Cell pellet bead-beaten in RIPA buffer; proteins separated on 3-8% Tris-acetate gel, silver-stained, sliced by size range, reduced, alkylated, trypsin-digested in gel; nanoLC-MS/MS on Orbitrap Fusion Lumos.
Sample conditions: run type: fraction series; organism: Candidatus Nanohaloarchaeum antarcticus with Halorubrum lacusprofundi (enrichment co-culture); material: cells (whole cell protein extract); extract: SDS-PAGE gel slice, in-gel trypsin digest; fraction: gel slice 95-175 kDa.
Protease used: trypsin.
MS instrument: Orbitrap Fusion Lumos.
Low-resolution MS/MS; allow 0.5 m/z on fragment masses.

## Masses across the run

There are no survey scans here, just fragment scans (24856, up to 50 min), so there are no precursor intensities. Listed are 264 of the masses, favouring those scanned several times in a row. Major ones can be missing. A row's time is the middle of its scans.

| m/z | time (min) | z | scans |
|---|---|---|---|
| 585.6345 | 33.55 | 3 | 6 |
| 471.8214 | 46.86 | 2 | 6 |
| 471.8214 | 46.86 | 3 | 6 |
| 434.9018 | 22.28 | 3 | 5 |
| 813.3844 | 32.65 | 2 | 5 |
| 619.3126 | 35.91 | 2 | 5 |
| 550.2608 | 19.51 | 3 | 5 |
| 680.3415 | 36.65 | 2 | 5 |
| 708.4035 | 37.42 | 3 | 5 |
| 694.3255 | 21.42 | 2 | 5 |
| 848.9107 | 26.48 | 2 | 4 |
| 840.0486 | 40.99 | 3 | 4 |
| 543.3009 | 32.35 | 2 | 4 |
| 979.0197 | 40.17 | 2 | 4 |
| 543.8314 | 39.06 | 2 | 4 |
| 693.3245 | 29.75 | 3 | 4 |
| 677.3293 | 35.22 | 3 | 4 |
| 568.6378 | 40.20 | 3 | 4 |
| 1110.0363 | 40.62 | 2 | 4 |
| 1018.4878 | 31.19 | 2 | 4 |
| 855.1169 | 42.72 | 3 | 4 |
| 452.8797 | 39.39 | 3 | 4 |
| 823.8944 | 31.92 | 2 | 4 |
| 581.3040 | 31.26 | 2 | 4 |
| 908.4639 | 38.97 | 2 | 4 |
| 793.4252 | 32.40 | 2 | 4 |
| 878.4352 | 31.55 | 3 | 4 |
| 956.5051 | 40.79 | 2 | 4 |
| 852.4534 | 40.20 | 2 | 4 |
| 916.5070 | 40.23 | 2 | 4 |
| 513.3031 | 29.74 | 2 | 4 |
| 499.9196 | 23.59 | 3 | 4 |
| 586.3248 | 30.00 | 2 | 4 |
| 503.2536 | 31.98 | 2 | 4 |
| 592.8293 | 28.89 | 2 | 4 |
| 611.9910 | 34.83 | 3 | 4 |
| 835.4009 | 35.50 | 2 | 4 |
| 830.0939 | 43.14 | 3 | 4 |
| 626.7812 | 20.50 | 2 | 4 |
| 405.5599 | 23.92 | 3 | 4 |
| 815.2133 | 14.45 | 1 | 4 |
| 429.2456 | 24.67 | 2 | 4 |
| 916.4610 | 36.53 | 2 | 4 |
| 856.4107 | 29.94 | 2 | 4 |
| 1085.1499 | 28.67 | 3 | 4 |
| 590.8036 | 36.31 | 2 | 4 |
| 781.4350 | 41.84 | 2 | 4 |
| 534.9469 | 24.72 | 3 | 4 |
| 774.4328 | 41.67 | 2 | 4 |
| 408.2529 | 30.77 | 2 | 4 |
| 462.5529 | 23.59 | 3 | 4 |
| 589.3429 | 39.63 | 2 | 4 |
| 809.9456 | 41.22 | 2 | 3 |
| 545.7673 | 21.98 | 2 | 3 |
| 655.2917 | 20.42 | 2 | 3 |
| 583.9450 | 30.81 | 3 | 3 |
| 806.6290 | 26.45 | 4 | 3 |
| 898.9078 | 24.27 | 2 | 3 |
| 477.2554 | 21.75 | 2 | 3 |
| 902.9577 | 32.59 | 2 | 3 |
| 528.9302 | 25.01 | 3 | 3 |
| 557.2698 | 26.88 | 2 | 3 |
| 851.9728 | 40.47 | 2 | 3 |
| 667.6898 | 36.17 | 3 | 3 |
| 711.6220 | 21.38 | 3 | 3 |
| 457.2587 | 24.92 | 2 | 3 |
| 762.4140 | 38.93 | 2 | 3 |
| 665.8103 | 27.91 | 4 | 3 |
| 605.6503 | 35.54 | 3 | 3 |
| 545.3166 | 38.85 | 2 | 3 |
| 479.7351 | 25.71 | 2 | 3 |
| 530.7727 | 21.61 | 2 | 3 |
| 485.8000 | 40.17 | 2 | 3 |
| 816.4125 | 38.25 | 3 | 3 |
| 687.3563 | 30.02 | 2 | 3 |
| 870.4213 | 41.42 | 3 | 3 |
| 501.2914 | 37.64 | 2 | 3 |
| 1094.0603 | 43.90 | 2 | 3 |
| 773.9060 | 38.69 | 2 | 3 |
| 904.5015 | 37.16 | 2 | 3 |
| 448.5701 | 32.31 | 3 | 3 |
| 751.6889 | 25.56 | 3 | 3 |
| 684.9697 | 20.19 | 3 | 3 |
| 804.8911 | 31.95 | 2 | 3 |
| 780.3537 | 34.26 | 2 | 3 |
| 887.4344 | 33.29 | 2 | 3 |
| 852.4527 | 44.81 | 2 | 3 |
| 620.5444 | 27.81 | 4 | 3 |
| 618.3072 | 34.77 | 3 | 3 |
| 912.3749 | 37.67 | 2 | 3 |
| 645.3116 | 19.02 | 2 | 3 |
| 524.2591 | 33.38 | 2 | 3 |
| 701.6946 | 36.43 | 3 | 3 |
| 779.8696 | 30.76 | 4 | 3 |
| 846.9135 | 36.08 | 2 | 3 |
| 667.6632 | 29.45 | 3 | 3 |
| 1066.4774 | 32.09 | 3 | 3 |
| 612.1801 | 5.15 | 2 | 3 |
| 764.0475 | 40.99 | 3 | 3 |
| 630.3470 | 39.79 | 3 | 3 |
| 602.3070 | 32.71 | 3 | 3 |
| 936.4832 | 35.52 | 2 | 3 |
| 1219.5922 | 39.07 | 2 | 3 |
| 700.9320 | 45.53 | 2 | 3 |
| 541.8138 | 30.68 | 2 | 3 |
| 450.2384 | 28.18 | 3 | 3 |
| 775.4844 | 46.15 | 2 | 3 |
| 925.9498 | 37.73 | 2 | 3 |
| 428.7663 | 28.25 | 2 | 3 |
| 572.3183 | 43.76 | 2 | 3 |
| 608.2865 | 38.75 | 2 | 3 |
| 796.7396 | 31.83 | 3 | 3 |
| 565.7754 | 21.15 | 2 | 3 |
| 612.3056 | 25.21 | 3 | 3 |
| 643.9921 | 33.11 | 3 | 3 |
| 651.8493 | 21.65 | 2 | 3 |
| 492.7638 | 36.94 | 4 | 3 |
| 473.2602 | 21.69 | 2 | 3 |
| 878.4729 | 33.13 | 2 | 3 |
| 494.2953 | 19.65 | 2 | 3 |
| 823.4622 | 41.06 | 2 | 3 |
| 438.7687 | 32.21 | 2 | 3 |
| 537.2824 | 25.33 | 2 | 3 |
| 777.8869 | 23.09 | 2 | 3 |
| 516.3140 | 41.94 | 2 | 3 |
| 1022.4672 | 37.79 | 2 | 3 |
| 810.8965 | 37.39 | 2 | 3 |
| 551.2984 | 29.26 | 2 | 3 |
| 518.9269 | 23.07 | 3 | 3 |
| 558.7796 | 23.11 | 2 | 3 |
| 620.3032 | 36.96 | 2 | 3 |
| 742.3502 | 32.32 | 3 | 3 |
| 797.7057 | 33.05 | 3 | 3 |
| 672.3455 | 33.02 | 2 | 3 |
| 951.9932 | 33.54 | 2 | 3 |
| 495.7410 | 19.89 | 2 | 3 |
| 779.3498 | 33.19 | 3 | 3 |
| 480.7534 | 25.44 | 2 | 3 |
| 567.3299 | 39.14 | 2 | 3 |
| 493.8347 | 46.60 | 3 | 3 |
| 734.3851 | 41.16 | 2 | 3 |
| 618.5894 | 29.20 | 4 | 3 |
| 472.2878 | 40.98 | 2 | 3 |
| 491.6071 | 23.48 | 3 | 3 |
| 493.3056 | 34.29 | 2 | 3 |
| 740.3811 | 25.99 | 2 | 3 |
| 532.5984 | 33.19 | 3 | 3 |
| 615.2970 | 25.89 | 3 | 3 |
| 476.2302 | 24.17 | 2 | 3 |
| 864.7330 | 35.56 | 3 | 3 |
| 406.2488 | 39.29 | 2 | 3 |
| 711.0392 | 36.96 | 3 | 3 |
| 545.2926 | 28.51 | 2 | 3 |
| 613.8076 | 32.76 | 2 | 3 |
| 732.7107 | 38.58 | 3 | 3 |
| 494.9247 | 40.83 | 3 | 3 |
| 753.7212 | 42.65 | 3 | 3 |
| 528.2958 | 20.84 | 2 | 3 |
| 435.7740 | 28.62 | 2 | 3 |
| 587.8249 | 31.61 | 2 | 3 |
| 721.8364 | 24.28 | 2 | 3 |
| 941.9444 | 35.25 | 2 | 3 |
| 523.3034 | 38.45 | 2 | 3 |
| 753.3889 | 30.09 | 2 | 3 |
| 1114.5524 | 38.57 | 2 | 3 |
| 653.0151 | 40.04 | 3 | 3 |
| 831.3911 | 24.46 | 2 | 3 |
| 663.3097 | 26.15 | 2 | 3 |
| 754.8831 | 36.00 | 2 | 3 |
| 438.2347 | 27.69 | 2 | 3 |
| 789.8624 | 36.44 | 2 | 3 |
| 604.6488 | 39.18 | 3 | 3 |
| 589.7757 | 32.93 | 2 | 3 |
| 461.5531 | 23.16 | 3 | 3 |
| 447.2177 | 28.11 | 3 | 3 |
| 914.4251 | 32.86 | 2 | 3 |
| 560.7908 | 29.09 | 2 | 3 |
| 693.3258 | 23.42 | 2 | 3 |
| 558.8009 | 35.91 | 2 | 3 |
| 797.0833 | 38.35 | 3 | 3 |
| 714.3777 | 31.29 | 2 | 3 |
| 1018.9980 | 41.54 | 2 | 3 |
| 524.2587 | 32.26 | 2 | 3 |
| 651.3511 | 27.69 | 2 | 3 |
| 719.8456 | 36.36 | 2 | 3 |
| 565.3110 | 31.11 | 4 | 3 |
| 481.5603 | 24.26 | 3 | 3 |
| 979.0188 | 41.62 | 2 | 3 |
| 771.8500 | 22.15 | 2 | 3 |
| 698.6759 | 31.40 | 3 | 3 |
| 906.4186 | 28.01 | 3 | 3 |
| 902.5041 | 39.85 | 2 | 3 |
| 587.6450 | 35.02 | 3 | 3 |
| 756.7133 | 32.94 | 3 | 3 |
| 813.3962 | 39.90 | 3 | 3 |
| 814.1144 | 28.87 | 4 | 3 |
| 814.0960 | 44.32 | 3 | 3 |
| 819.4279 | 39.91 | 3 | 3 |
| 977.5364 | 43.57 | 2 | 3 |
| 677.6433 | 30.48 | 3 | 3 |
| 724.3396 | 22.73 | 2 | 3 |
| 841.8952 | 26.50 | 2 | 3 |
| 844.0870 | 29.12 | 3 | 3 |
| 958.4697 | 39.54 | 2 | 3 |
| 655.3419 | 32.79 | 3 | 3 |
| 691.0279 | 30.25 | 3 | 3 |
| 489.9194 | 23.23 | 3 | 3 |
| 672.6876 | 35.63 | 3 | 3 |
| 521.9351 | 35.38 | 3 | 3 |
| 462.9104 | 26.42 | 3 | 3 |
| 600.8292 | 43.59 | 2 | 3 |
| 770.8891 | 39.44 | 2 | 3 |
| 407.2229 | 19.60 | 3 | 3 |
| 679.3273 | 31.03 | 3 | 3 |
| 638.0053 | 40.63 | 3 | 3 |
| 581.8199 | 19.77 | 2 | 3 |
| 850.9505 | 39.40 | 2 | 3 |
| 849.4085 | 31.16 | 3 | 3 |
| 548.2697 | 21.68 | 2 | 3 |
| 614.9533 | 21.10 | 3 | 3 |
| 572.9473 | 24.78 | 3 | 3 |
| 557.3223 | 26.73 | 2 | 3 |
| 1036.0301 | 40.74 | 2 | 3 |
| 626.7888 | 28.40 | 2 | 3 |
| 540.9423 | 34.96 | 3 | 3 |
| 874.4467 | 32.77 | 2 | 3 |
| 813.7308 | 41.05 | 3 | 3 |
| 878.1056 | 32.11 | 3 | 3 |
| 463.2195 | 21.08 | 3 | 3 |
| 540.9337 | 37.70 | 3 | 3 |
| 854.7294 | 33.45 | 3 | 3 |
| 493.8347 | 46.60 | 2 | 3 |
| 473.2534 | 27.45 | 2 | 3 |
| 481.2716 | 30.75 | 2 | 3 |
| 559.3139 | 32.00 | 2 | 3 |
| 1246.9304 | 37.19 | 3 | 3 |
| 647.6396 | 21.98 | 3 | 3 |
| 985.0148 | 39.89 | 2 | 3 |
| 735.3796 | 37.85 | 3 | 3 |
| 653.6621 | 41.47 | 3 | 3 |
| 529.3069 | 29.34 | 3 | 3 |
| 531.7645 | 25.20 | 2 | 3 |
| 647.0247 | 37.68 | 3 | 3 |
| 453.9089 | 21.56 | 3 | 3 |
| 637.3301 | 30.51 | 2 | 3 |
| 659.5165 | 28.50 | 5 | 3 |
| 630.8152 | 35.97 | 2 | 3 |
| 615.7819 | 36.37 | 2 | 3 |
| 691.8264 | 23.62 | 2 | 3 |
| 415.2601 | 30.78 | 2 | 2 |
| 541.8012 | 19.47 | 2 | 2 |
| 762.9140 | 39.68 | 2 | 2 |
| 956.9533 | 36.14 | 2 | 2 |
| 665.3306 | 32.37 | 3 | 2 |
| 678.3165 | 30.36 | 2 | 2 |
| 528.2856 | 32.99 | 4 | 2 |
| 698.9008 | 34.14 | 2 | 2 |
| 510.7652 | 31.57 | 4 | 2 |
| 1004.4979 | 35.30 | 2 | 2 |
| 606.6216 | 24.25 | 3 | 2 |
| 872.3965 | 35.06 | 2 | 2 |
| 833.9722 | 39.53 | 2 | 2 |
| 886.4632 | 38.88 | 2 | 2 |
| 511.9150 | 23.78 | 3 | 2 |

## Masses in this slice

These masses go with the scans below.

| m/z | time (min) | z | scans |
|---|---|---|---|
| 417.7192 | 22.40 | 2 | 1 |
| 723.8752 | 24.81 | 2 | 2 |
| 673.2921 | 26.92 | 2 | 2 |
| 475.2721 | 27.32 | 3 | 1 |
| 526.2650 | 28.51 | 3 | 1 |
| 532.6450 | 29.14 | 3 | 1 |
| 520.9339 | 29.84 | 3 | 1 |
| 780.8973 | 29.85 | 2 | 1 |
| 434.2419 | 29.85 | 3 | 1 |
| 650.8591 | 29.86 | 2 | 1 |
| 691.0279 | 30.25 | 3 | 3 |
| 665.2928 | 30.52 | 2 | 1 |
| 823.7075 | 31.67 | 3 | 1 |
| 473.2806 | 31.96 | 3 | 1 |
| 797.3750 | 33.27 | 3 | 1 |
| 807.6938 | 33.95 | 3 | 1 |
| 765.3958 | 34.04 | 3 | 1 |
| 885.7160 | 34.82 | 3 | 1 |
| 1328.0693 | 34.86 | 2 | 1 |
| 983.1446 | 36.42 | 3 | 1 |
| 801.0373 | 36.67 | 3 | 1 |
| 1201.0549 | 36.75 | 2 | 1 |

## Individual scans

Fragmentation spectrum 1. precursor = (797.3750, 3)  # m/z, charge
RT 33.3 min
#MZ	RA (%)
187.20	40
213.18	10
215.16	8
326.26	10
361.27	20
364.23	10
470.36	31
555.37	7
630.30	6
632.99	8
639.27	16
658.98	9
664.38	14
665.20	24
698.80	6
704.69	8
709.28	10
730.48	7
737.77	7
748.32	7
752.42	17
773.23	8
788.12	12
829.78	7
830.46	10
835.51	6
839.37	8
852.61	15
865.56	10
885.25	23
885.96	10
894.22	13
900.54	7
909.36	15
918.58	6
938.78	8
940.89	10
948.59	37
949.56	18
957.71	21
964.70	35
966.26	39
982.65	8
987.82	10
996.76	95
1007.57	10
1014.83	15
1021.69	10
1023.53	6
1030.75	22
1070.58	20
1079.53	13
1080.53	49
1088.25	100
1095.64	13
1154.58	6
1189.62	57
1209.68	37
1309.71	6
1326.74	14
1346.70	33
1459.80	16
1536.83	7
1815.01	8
Fragment assignments:
- a2, 187.20
- b2, 215.16
- y3, 361.27
- b5-18, 555.37
- y5, 639.27
- y13^2+, 730.48
- y6, 752.42
- y15^2+, 852.61
- y7, 865.56
- y16^2+, 909.36
- y8-18, 918.58
- b17-18^2+, 948.59
- b17^2+, 957.71
- y17^2+, 966.26
- b18^2+, 1014.83
- y18-18^2+, 1021.69
- y9, 1023.53
- y18^2+, 1030.75
- y10, 1080.53
- y19^2+, 1088.25
- y11, 1209.68
- b11, 1309.71
- y12, 1346.70
- y13, 1459.80
Candidates, best first:
#1 TIDENLDELHEGSAIIYDGER as its M+1 isotope (prob. 0.95)

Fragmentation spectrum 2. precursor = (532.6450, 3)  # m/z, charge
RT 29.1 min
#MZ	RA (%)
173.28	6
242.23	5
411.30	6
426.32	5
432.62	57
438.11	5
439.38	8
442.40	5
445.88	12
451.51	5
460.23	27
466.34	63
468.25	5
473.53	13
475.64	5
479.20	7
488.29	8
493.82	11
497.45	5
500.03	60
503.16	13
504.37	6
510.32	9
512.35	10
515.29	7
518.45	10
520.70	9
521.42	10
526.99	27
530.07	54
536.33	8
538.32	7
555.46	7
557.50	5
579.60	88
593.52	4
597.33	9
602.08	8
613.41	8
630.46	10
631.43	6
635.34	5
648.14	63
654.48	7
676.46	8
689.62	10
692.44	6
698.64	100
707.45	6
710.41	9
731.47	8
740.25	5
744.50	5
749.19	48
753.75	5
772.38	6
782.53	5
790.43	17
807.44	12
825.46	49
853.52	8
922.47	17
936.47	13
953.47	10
Fragment assignments:
- y11^3+, 432.62
- b4, 439.38
- y12^3+, 466.34
- y8^2+, 473.53
- y13^3+, 500.03
- a5, 510.32
- b10^2+, 512.35
- precursor-18^3+, 526.99
- y9^2+, 530.07
- b5, 538.32
- y10^2+, 579.60
- y5-17, 613.41
- y5, 630.46
- y11^2+, 648.14
- y12-18^2+, 689.62
- y12^2+, 698.64
- y13^2+, 749.19
- b8, 853.52
Candidates, best first:
#1 VTTHVLTTIGELRR (prob. 0.99)

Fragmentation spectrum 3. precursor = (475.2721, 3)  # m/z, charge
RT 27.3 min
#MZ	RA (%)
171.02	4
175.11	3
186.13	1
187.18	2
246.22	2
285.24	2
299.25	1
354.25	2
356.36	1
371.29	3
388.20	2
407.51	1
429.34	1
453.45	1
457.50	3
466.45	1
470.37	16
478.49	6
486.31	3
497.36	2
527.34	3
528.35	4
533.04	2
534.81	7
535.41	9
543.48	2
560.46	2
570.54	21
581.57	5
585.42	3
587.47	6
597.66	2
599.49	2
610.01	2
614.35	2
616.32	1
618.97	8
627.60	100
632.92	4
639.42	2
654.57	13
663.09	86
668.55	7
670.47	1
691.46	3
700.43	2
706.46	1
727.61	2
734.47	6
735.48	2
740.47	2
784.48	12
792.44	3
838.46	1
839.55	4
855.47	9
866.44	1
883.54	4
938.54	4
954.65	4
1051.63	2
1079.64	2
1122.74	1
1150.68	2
Fragment assignments:
- b2, 171.02
- y1, 175.11
- b3, 285.24
- y3, 371.29
- y4, 470.37
- y8^2+, 478.49
- b10^2+, 527.34
- y9^2+, 534.81
- y10^2+, 570.54
- y5, 585.42
- y11^2+, 627.60
- y12-17^2+, 654.57
- y12^2+, 663.09
- y6, 700.43
- b8, 839.55
- y8-17, 938.54
- b9, 954.65
- y9-17, 1051.63
- b11, 1150.68
Candidates, best first:
#1 VANALVRDDVPVR (prob. 0.99)

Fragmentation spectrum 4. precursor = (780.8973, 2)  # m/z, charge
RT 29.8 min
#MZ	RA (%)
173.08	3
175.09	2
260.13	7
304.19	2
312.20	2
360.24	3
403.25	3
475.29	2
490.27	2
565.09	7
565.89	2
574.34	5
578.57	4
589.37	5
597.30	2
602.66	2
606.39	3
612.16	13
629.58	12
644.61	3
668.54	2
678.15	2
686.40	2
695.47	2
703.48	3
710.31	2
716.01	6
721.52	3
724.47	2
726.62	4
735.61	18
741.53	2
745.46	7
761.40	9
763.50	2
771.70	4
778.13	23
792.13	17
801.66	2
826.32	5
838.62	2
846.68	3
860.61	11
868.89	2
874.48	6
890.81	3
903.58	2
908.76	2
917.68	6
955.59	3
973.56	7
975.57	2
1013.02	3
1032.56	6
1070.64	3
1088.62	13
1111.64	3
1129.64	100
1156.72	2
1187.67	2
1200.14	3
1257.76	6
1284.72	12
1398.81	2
Fragment assignments:
- b2, 173.08
- y1, 175.09
- b3, 304.19
- y4, 490.27
- y12^2+, 629.58
- y7, 745.46
- y8, 860.61
- y9, 975.57
- y10, 1032.56
- y11-18, 1111.64
- y11, 1129.64
- y12, 1257.76
Candidates, best first:
#1 TAMKPGDDAAIMAIR (prob. 0.99)

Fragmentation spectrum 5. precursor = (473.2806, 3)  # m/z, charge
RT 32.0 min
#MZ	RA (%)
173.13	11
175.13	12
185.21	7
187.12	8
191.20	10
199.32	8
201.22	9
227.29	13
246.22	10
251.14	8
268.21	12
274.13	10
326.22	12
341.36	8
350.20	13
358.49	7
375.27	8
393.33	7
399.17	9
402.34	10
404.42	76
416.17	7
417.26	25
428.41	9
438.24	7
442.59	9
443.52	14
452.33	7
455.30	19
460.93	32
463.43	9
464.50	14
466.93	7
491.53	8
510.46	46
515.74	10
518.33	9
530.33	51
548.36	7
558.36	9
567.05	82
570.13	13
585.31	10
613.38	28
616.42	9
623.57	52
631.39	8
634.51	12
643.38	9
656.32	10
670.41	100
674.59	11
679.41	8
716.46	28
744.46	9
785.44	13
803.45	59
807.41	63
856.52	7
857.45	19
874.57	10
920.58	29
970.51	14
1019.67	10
Fragment assignments:
- b2, 173.13
- y1, 175.13
- b3-18, 268.21
- b4, 399.17
- y3, 402.34
- y7^2+, 404.42
- y11^3+, 416.17
- y8^2+, 460.93
- y9^2+, 510.46
- y10^2+, 567.05
- y5, 613.38
- y11^2+, 623.57
- y6, 670.41
- y7, 807.41
- y8, 920.58
- y9, 1019.67
Candidates, best first:
#1 ATLLVLHGPNLNR (prob. 0.99)

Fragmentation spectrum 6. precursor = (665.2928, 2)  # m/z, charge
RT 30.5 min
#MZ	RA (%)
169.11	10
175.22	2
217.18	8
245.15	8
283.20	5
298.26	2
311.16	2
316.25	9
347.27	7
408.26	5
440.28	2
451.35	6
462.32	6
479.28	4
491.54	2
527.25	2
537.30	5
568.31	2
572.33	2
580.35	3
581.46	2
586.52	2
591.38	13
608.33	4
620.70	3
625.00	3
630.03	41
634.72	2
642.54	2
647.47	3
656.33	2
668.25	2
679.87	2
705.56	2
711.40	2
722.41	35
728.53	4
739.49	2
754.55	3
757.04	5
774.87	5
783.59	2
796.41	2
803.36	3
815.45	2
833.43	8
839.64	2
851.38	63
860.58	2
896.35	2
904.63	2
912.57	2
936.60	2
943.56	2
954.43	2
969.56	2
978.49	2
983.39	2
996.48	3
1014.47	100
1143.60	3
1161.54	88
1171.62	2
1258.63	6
Fragment assignments:
- b2, 169.11
- y1, 175.22
- b3-18, 298.26
- b3, 316.25
- y3, 347.27
- a4, 451.35
- y4, 462.32
- b4, 479.28
- y9-18^2+, 572.33
- a5, 580.35
- y5, 591.38
- b5, 608.33
- y10^2+, 630.03
- y6, 722.41
- b6, 739.49
- y7-18, 833.43
- y7, 851.38
- b8, 983.39
- y8-18, 996.48
- y8, 1014.47
- y9-18, 1143.60
- y9, 1161.54
- y10, 1258.63
Candidates, best first:
#1 APFYEMEDATR (prob. 0.99)

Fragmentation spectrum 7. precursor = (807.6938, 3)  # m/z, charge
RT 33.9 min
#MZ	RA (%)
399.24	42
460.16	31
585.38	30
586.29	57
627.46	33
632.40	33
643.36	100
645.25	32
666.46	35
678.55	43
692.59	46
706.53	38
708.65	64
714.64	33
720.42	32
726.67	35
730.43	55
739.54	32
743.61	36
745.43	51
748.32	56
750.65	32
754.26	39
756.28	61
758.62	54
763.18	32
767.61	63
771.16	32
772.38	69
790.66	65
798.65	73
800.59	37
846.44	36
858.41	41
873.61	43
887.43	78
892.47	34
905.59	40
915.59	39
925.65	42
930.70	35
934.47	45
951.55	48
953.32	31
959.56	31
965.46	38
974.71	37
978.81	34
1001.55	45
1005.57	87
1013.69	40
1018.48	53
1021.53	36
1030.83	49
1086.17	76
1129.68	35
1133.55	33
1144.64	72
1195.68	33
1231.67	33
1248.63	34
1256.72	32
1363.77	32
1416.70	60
Fragment assignments:
- y6, 586.29
- y7, 643.36
- y8, 772.38
- y9, 887.43
- b7, 934.47
- y18^2+, 951.55
- b8, 1005.57
- y10, 1018.48
- y11, 1133.55
- y14, 1416.70
Candidates, best first:
#1 KYDLEVWAPADDMDEGPAEGGR (prob. 0.99)

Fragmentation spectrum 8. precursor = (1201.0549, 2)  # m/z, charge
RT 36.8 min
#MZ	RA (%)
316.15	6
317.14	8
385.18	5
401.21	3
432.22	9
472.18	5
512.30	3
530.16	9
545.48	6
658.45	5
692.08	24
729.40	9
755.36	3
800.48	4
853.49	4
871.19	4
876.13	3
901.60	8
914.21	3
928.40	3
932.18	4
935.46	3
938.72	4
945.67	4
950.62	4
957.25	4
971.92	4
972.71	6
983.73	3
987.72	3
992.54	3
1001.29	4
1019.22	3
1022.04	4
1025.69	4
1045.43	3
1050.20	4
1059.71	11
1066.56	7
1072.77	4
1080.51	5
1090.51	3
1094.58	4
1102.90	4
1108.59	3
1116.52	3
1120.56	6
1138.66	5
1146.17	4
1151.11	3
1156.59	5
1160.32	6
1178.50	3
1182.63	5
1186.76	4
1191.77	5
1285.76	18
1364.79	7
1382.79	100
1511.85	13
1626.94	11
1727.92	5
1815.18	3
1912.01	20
Fragment assignments:
- b3, 316.15
- y3, 317.14
- b4-18, 385.18
- y4, 432.22
- b5-18, 472.18
- y5, 545.48
- y6, 658.45
- y14^2+, 692.08
- y7, 729.40
- y8, 800.48
- y9, 901.60
- y10, 972.71
- y11, 1059.71
- b11, 1116.52
- y13, 1285.76
- y14-18, 1364.79
- y14, 1382.79
- y15, 1511.85
- y16, 1626.94
- y17, 1727.92
- y19, 1912.01
Candidates, best first:
#1 [+42.0106]-SDASSPSTDEPPESATAALIDAAR (prob. 0.99)

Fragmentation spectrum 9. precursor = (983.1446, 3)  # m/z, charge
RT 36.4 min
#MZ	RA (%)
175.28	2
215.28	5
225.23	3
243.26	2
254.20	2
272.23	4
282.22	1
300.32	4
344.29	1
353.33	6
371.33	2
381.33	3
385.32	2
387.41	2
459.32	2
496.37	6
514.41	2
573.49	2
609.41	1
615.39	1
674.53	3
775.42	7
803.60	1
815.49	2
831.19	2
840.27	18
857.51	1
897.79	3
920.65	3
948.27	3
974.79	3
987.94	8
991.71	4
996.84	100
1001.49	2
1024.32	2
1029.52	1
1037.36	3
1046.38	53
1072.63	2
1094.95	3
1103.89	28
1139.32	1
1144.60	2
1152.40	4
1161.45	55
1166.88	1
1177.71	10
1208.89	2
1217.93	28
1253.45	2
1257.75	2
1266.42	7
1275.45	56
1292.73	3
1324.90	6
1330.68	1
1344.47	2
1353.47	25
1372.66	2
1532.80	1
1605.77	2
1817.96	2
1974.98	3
Fragment assignments:
- a2, 215.28
- b2-18, 225.23
- b2, 243.26
- a3, 272.23
- b3, 300.32
- a4, 371.33
- b4-18, 381.33
- y6, 674.53
- y14^2+, 775.42
- y15^2+, 840.27
- b8, 857.51
- y16^2+, 897.79
- y8, 920.65
- y17^2+, 948.27
- y9, 991.71
- y18^2+, 996.84
- y19-18^2+, 1037.36
- y19^2+, 1046.38
- y20^2+, 1103.89
- y21^2+, 1161.45
- y11, 1177.71
- y22^2+, 1217.93
- y23-18^2+, 1266.42
- y23^2+, 1275.45
- y12, 1292.73
- y24^2+, 1324.90
- y25-18^2+, 1344.47
- y25^2+, 1353.47
- y18-17, 1974.98
Candidates, best first:
#1 ELGVDIDDVPTDETRDGEAFVTGEIVR (prob. 0.99)

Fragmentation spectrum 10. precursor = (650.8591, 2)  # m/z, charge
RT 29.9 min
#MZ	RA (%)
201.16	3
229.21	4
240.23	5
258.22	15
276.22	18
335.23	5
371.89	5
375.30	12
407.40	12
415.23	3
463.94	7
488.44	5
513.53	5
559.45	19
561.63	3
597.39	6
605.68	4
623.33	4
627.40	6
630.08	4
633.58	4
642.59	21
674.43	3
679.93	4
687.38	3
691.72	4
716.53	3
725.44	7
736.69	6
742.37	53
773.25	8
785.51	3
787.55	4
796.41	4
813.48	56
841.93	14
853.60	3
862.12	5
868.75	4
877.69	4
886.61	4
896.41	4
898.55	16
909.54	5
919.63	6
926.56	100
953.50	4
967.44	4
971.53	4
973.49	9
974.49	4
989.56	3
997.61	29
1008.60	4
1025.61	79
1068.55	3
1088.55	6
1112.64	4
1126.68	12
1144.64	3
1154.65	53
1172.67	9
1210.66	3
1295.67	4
Fragment assignments:
- a2 or y2-18, 258.22
- y2, 276.22
- y3, 375.30
- b7^2+, 407.40
- b3, 415.23
- y4, 488.44
- y5, 559.45
- b5, 627.40
- y6, 674.43
- b6-17, 725.44
- b6, 742.37
- a7, 785.51
- y7, 787.55
- b7-17, 796.41
- b7, 813.48
- y8, 886.61
- a8, 898.55
- b8-17, 909.54
- b8, 926.56
- y9-18 or a9, 997.61
- b9-17, 1008.60
- b9, 1025.61
- y10-18 or a10, 1126.68
- y10, 1144.64
- b10, 1154.65
Candidates, best first:
#1 REEVIDALVEK (prob. 0.99)

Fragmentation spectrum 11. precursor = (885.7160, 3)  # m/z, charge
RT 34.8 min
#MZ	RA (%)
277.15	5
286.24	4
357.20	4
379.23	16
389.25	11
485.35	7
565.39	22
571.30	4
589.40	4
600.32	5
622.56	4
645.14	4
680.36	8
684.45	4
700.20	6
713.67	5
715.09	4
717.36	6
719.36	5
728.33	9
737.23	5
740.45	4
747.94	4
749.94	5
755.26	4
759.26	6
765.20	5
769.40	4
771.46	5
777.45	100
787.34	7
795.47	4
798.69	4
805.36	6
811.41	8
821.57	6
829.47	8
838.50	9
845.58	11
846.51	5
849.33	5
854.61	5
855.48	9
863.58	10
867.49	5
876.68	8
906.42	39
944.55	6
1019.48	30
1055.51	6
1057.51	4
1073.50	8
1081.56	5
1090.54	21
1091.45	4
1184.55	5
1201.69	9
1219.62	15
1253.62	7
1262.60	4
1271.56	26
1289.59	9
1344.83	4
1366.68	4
Fragment assignments:
- b3, 286.24
- b4, 357.20
- y3, 379.23
- y7^2+, 389.25
- b5, 485.35
- y5, 565.39
- b6, 600.32
- y6, 680.36
- b7, 728.33
- y7, 777.45
- b8-18, 811.41
- b8, 829.47
- y8, 906.42
- b9, 944.55
- y9, 1019.48
- b10-18, 1055.51
- b10, 1073.50
- b20^2+, 1081.56
- y10, 1090.54
- y10 isotope, 1091.45
- b11-18, 1184.55
- y11-18, 1201.69
- y11, 1219.62
- b12-18, 1271.56
- b12, 1289.59
- y12, 1366.68
Candidates, best first:
#1 VDAAQDQTDEESFEALEPDADGFR (prob. 0.99)

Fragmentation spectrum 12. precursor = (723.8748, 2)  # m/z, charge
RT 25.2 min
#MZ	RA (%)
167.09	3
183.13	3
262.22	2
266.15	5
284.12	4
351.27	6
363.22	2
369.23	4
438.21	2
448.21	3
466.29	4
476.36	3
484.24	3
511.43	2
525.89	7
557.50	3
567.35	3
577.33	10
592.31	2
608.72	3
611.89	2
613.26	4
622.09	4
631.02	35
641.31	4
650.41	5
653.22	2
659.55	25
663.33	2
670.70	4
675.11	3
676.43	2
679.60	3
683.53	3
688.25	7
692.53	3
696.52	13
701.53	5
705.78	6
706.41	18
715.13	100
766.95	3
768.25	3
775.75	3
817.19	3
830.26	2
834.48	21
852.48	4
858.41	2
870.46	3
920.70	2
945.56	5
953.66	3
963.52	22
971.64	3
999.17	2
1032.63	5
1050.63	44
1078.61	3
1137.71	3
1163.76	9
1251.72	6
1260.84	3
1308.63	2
Fragment assignments:
- y2, 262.22
- b3-18, 266.15
- b3, 284.12
- y3, 363.22
- a4, 369.23
- b5-18, 466.29
- y4, 476.36
- b5, 484.24
- y9^2+, 525.89
- y5, 577.33
- b6, 613.26
- y11^2+, 631.02
- y12^2+, 659.55
- y6, 706.41
- precursor-18^2+, 715.13
- y7, 834.48
- b8-18, 852.48
- b8, 870.46
- y8-18, 945.56
- y8, 963.52
- y9-18, 1032.63
- y9, 1050.63
- y10, 1163.76
- y11, 1260.84
Candidates, best first:
#1 EGPLSEKETLTSR (prob. 0.99)

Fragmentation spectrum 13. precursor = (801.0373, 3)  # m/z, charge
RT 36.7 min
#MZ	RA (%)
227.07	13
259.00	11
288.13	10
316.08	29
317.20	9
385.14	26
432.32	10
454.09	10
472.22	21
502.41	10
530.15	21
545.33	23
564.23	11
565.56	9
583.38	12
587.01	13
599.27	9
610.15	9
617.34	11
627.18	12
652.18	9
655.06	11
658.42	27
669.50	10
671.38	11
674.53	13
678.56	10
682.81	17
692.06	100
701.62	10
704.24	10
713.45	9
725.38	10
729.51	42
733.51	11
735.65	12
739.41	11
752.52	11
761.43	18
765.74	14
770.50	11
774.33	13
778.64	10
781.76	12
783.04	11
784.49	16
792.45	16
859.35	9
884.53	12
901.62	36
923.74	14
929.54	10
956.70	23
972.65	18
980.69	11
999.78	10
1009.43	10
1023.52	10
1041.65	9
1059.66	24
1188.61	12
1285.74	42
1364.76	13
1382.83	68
The same neutral mass as scan 8, in a different charge state and at about the same time. Recurring here: that scan's y6, y7, y9, y10, y11, y13, y14 and y14^2+.
Fragment assignments:
- a3, 288.13
- b3, 316.08
- y4, 432.32
- b5-18, 472.22
- y5, 545.33
- y6, 658.42
- y14^2+, 692.06
- y7, 729.51
- b16-18^2+, 792.45
- y9-17, 884.53
- y9, 901.62
- y19^2+, 956.70
- y10, 972.65
- y11-18, 1041.65
- y11, 1059.66
- y12, 1188.61
- y13, 1285.74
- y14-18, 1364.76
- y14, 1382.83
Candidates, best first:
#1 [+42.0106]-SDASSPSTDEPPESATAALIDAAR (prob. 0.99)

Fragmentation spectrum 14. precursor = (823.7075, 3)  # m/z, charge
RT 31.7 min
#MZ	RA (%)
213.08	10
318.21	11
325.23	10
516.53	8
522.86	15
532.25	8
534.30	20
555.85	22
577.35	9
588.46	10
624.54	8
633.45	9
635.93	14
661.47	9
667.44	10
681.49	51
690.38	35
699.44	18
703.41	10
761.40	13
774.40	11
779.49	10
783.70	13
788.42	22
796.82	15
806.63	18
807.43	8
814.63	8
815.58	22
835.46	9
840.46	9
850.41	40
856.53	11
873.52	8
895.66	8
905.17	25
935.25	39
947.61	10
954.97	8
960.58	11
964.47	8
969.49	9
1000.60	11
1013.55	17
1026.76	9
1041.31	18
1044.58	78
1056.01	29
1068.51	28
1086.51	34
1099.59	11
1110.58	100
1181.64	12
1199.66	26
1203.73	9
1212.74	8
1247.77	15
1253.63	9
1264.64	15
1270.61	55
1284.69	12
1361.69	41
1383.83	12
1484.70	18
Fragment assignments:
- b2-18, 213.08
- b5, 532.25
- y5, 534.30
- y10^2+, 555.85
- y6, 633.45
- y11^2+, 635.93
- y7, 690.38
- y8, 850.41
- y15^2+, 856.53
- y16^2+, 905.17
- y17^2+, 969.49
- y9, 1013.55
- b10, 1086.51
- y10, 1110.58
- b11-18, 1181.64
- b11, 1199.66
- y11, 1270.61
- y13, 1484.70
Candidates, best first:
#1 [+42.0106]-STEGDEPVKTIC[+57.0215]PYC[+57.0215]GVGC[+57.0215]GIK (prob. 0.99)

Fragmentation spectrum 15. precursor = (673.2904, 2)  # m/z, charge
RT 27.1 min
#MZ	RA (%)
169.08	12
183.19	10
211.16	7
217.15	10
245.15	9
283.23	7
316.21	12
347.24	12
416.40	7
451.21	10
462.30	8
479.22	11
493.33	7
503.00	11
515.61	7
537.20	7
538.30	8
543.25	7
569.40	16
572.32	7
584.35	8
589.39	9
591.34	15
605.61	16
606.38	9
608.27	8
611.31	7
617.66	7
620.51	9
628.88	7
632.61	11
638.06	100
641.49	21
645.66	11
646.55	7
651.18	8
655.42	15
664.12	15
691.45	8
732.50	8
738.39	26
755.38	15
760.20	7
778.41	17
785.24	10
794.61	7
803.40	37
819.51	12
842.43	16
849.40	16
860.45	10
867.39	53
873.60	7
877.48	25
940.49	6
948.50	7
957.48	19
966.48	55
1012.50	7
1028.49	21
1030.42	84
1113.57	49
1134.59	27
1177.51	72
Relative to scan 6, the neutral mass is about 16.00 Da heavier. Recurring here: scan 6's b2, b3, b4, b5, y3, y4 and y5. Shifted by that mass: scan 6's b6 to 755.38, y6 to 738.39, y7 to 867.39, y8 to 1030.42, y9 to 1177.51.
Fragment assignments:
- b2, 169.08
- b3, 316.21
- y3, 347.24
- a4, 451.21
- y4, 462.30
- b4, 479.22
- y9^2+, 589.39
- y5, 591.34
- b5, 608.27
- y10-18^2+, 628.88
- y10^2+, 638.06
- y6, 738.39
- b6, 755.38
- y7-18, 849.40
- y7, 867.39
- y8-18, 1012.50
- y8, 1030.42
- y9, 1177.51
Candidates, best first:
#1 APFYEM[+15.9949]EDATR (prob. 0.99)

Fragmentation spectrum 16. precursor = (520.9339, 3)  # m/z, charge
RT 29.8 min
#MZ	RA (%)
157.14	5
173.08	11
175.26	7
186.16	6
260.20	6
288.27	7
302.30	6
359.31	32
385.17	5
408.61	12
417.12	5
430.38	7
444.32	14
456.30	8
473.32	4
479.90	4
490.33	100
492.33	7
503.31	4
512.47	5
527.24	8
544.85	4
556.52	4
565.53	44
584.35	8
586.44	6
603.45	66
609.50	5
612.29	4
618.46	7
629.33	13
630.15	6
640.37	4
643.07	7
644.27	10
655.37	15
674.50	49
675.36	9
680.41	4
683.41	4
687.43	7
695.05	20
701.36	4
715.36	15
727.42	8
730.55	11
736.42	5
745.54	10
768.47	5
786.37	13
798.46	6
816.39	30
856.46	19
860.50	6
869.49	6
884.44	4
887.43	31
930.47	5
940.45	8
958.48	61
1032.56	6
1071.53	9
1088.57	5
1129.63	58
Same neutral mass as scan 4, at another charge and at about the same time. The peaks in common include scan 4's b2, y1, y4, y7, y8, y10, y11 and y12^2+.
Fragment assignments:
- y1-18, 157.14
- b2, 173.08
- y1, 175.26
- y2, 288.27
- y5^2+, 302.30
- y3, 359.31
- b8^2+, 408.61
- b9^2+, 444.32
- y4-17, 473.32
- y4, 490.33
- b11-18^2+, 527.24
- y11^2+, 565.53
- y5, 603.45
- y12^2+, 629.33
- y6, 674.50
- y6 isotope, 675.36
- b7-18, 683.41
- y13^2+, 695.05
- b7, 701.36
- y14^2+, 730.55
- y7, 745.54
- b8-18, 798.46
- b8, 816.39
- y8, 860.50
- b9-18, 869.49
- b9, 887.43
- b10-18, 940.45
- b10, 958.48
- y10, 1032.56
- b11, 1071.53
- y11, 1129.63
Candidates, best first:
#1 TAMKPGDDAAIMAIR (prob. 0.99)

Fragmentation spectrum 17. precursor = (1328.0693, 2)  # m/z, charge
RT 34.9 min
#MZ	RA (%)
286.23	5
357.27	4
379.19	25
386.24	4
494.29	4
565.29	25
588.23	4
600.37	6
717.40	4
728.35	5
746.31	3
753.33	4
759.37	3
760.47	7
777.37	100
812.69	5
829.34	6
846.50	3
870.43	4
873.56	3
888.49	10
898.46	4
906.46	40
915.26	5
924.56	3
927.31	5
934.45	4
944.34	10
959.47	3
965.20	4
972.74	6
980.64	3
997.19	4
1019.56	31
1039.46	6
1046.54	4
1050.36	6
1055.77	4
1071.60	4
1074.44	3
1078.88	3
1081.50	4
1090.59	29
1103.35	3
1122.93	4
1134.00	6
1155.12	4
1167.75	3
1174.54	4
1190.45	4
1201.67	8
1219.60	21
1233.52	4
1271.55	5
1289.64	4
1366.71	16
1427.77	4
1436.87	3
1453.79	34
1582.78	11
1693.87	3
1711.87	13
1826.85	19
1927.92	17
The same neutral mass as scan 11, at another charge and at about the same time. Shared peaks include that scan's y3, y5, y7, y8, y9, y10, y11 and y12.
Fragment assignments:
- b3, 286.23
- b4, 357.27
- y3, 379.19
- y4, 494.29
- y5, 565.29
- b6, 600.37
- b7, 728.35
- y7-18, 759.37
- y7-17, 760.47
- y7, 777.37
- b8, 829.34
- y8-18, 888.49
- y8, 906.46
- b9-17, 927.31
- b9, 944.34
- y9, 1019.56
- y10, 1090.59
- a11, 1174.54
- y11-18, 1201.67
- y11, 1219.60
- b12-18, 1271.55
- b12, 1289.64
- y12, 1366.71
- y13, 1453.79
- y14, 1582.78
- y15-18, 1693.87
- y15, 1711.87
- y16, 1826.85
- y17, 1927.92
Candidates, best first:
#1 VDAAQDQTDEESFEALEPDADGFR (prob. 0.99)

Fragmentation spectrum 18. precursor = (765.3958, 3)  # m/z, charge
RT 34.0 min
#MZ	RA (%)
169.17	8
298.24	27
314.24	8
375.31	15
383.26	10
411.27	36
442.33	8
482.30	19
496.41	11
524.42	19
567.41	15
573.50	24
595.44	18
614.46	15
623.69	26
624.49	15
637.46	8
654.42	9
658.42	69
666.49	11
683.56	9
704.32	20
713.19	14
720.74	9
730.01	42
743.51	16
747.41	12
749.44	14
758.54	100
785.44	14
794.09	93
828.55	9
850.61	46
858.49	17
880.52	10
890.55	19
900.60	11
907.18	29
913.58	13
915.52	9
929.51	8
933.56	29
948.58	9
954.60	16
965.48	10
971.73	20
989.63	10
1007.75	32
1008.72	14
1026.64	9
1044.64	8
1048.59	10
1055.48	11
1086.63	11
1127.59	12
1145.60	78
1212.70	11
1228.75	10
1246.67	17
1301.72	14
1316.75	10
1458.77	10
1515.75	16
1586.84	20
Fragment assignments:
- y3, 375.31
- b5, 482.30
- a6 or y16^3+, 567.41
- y10^2+, 573.50
- b6, 595.44
- y11^2+ or b13^2+, 623.69
- y6, 658.42
- y20^3+, 704.32
- y13^2+, 730.01
- y14-18^2+, 749.44
- y14^2+, 758.54
- y15^2+, 794.09
- y16^2+, 850.61
- b17-18^2+, 858.49
- y17^2+, 907.18
- y8-18 or b10-18, 915.52
- y8 or b10, 933.56
- y18^2+, 971.73
- y9 or b11, 1048.59
- y20^2+, 1055.48
- y10-18, 1127.59
- y10, 1145.60
- b13-18, 1228.75
- y11 or b13, 1246.67
- y13, 1458.77
- y14, 1515.75
- y15, 1586.84
Candidates, best first:
#1 IAPAELIAGPDTPDFKPADAER (prob. 0.99)

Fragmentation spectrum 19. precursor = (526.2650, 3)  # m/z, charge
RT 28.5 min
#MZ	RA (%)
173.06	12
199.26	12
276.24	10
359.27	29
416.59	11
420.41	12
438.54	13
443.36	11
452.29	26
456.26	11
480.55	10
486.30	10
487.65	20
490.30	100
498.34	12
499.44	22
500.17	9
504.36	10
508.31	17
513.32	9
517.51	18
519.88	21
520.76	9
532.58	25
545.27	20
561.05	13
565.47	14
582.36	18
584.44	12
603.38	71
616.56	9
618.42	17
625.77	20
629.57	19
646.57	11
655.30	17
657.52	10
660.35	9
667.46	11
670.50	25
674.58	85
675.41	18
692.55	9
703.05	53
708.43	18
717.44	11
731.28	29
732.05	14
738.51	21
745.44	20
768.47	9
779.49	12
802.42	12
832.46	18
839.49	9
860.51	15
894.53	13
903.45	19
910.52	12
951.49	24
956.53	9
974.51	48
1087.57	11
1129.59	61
Compared with scan 4, this peptide measures about 15.99 Da heavier. Shared peaks include scan 4's b2, y4, y7, y8, y11 and y12^2+.
Fragment assignments:
- b2, 173.06
- y3, 359.27
- b9-18^2+, 443.36
- b9^2+, 452.29
- b10^2+, 487.65
- y4, 490.30
- b5, 545.27
- y11^2+, 565.47
- y5, 603.38
- y12^2+, 629.57
- y6, 674.58
- y6 isotope, 675.41
- y13^2+, 703.05
- b7, 717.44
- y14^2+, 738.51
- y7, 745.44
- b8, 832.46
- y8, 860.51
- b9, 903.45
- b10, 974.51
- b11, 1087.57
- y11, 1129.59
Candidates, best first:
#1 TAM[+15.9949]KPGDDAAIMAIR (prob. 0.99)

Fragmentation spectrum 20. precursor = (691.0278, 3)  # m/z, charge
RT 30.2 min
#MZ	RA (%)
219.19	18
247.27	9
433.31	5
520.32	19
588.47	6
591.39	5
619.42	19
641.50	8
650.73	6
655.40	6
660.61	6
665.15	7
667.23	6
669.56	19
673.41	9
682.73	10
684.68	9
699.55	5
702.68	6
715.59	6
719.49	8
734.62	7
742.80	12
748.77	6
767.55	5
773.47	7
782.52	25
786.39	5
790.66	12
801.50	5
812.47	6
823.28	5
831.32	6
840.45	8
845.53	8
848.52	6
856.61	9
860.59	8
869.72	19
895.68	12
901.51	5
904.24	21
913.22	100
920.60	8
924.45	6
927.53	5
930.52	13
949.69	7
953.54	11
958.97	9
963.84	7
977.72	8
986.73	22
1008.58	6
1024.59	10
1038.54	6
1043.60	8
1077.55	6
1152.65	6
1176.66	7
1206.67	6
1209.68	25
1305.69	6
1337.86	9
Fragment assignments:
- a2, 219.19
- b2, 247.27
- y5, 433.31
- y6, 520.32
- y7, 619.42
- y13^2+, 669.56
- b14-18^2+, 767.55
- y8, 782.52
- y15^2+, 790.66
- b8-17, 845.53
- b16^2+, 848.52
- y17-18^2+, 860.59
- y17^2+, 869.72
- y9, 895.68
- b9-18, 901.51
- y18-18^2+, 904.24
- y18^2+, 913.22
- y19^2+, 986.73
- y10, 1024.59
- y11, 1152.65
- b11, 1176.66
- y12, 1209.68
- y13, 1337.86
Candidates, best first:
#1 VFSGTLEKGQELYVSGTAGK (prob. 0.99)

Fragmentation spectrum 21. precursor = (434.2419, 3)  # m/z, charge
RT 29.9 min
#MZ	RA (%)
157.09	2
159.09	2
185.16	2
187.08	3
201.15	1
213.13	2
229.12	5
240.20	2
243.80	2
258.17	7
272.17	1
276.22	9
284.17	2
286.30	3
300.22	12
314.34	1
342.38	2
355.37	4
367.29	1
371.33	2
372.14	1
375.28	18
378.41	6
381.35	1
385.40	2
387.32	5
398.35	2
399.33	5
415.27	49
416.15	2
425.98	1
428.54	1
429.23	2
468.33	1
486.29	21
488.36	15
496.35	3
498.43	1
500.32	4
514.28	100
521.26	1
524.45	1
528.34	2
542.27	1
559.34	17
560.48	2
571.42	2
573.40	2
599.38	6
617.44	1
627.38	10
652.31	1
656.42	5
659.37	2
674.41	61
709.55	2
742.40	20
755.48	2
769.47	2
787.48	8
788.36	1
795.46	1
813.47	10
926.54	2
Same neutral mass as scan 10, at another charge and at about the same time. Recurring here: that scan's b7, b8, y2, y3, y4, y5, y6 and y7.
Fragment assignments:
- y2, 276.22
- b2, 286.30
- y3, 375.28
- a3, 387.32
- b3, 415.27
- b3 isotope, 416.15
- a4, 486.29
- y4, 488.36
- b4-18, 496.35
- b4, 514.28
- y5, 559.34
- y5 isotope, 560.48
- b5, 627.38
- y6-18, 656.42
- y6, 674.41
- b6, 742.40
- y7, 787.48
- y7 isotope, 788.36
- b7, 813.47
- b8, 926.54
Candidates, best first:
#1 REEVIDALVEK (prob. 0.99)

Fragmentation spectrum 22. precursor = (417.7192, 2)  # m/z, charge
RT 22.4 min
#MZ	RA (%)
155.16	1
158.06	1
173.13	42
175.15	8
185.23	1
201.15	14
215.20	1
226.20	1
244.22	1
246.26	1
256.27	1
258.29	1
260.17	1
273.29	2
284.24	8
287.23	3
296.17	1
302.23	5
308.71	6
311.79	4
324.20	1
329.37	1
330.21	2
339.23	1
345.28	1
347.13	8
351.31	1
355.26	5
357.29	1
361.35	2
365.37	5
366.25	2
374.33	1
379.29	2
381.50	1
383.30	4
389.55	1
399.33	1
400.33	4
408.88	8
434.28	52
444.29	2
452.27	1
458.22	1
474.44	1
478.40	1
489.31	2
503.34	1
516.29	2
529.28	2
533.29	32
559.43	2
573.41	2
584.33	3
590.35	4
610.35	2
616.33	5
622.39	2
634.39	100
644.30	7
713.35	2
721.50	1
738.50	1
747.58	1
Fragment assignments:
- a2, 173.13
- y1, 175.15
- b2, 201.15
- b3-18, 284.24
- b3, 302.23
- y6-18^2+, 308.71
- y3, 347.13
- b4-18, 383.30
- precursor-18^2+, 408.88
- y4, 434.28
- y5, 533.29
- y6-18, 616.33
- y6, 634.39
Candidates, best first:
#1 SLTVSGDR (prob. 0.99)

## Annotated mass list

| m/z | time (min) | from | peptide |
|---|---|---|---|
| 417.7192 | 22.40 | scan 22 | SLTVSGDR |
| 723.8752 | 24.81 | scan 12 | EGPLSEKETLTSR |
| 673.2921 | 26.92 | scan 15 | APFYEM[+15.9949]EDATR |
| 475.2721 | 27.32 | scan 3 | VANALVRDDVPVR |
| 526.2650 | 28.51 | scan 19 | TAM[+15.9949]KPGDDAAIMAIR |
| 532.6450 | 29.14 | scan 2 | VTTHVLTTIGELRR |
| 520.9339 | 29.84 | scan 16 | TAMKPGDDAAIMAIR |
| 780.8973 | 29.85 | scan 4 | TAMKPGDDAAIMAIR |
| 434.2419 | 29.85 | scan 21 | REEVIDALVEK |
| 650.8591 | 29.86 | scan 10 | REEVIDALVEK |
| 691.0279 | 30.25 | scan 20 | VFSGTLEKGQELYVSGTAGK |
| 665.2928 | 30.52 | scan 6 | APFYEMEDATR |
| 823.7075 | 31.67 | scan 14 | [+42.0106]-STEGDEPVKTIC[+57.0215]PYC[+57.0215]GVGC[+57.0215]GIK |
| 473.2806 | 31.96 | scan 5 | ATLLVLHGPNLNR |
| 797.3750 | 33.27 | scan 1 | TIDENLDELHEGSAIIYDGER as its M+1 isotope |
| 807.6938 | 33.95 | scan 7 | KYDLEVWAPADDMDEGPAEGGR |
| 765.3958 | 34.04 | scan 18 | IAPAELIAGPDTPDFKPADAER |
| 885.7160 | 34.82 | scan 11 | VDAAQDQTDEESFEALEPDADGFR |
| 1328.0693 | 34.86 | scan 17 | VDAAQDQTDEESFEALEPDADGFR |
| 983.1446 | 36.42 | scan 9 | ELGVDIDDVPTDETRDGEAFVTGEIVR |
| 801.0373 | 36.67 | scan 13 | [+42.0106]-SDASSPSTDEPPESATAALIDAAR |
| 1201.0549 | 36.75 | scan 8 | [+42.0106]-SDASSPSTDEPPESATAALIDAAR |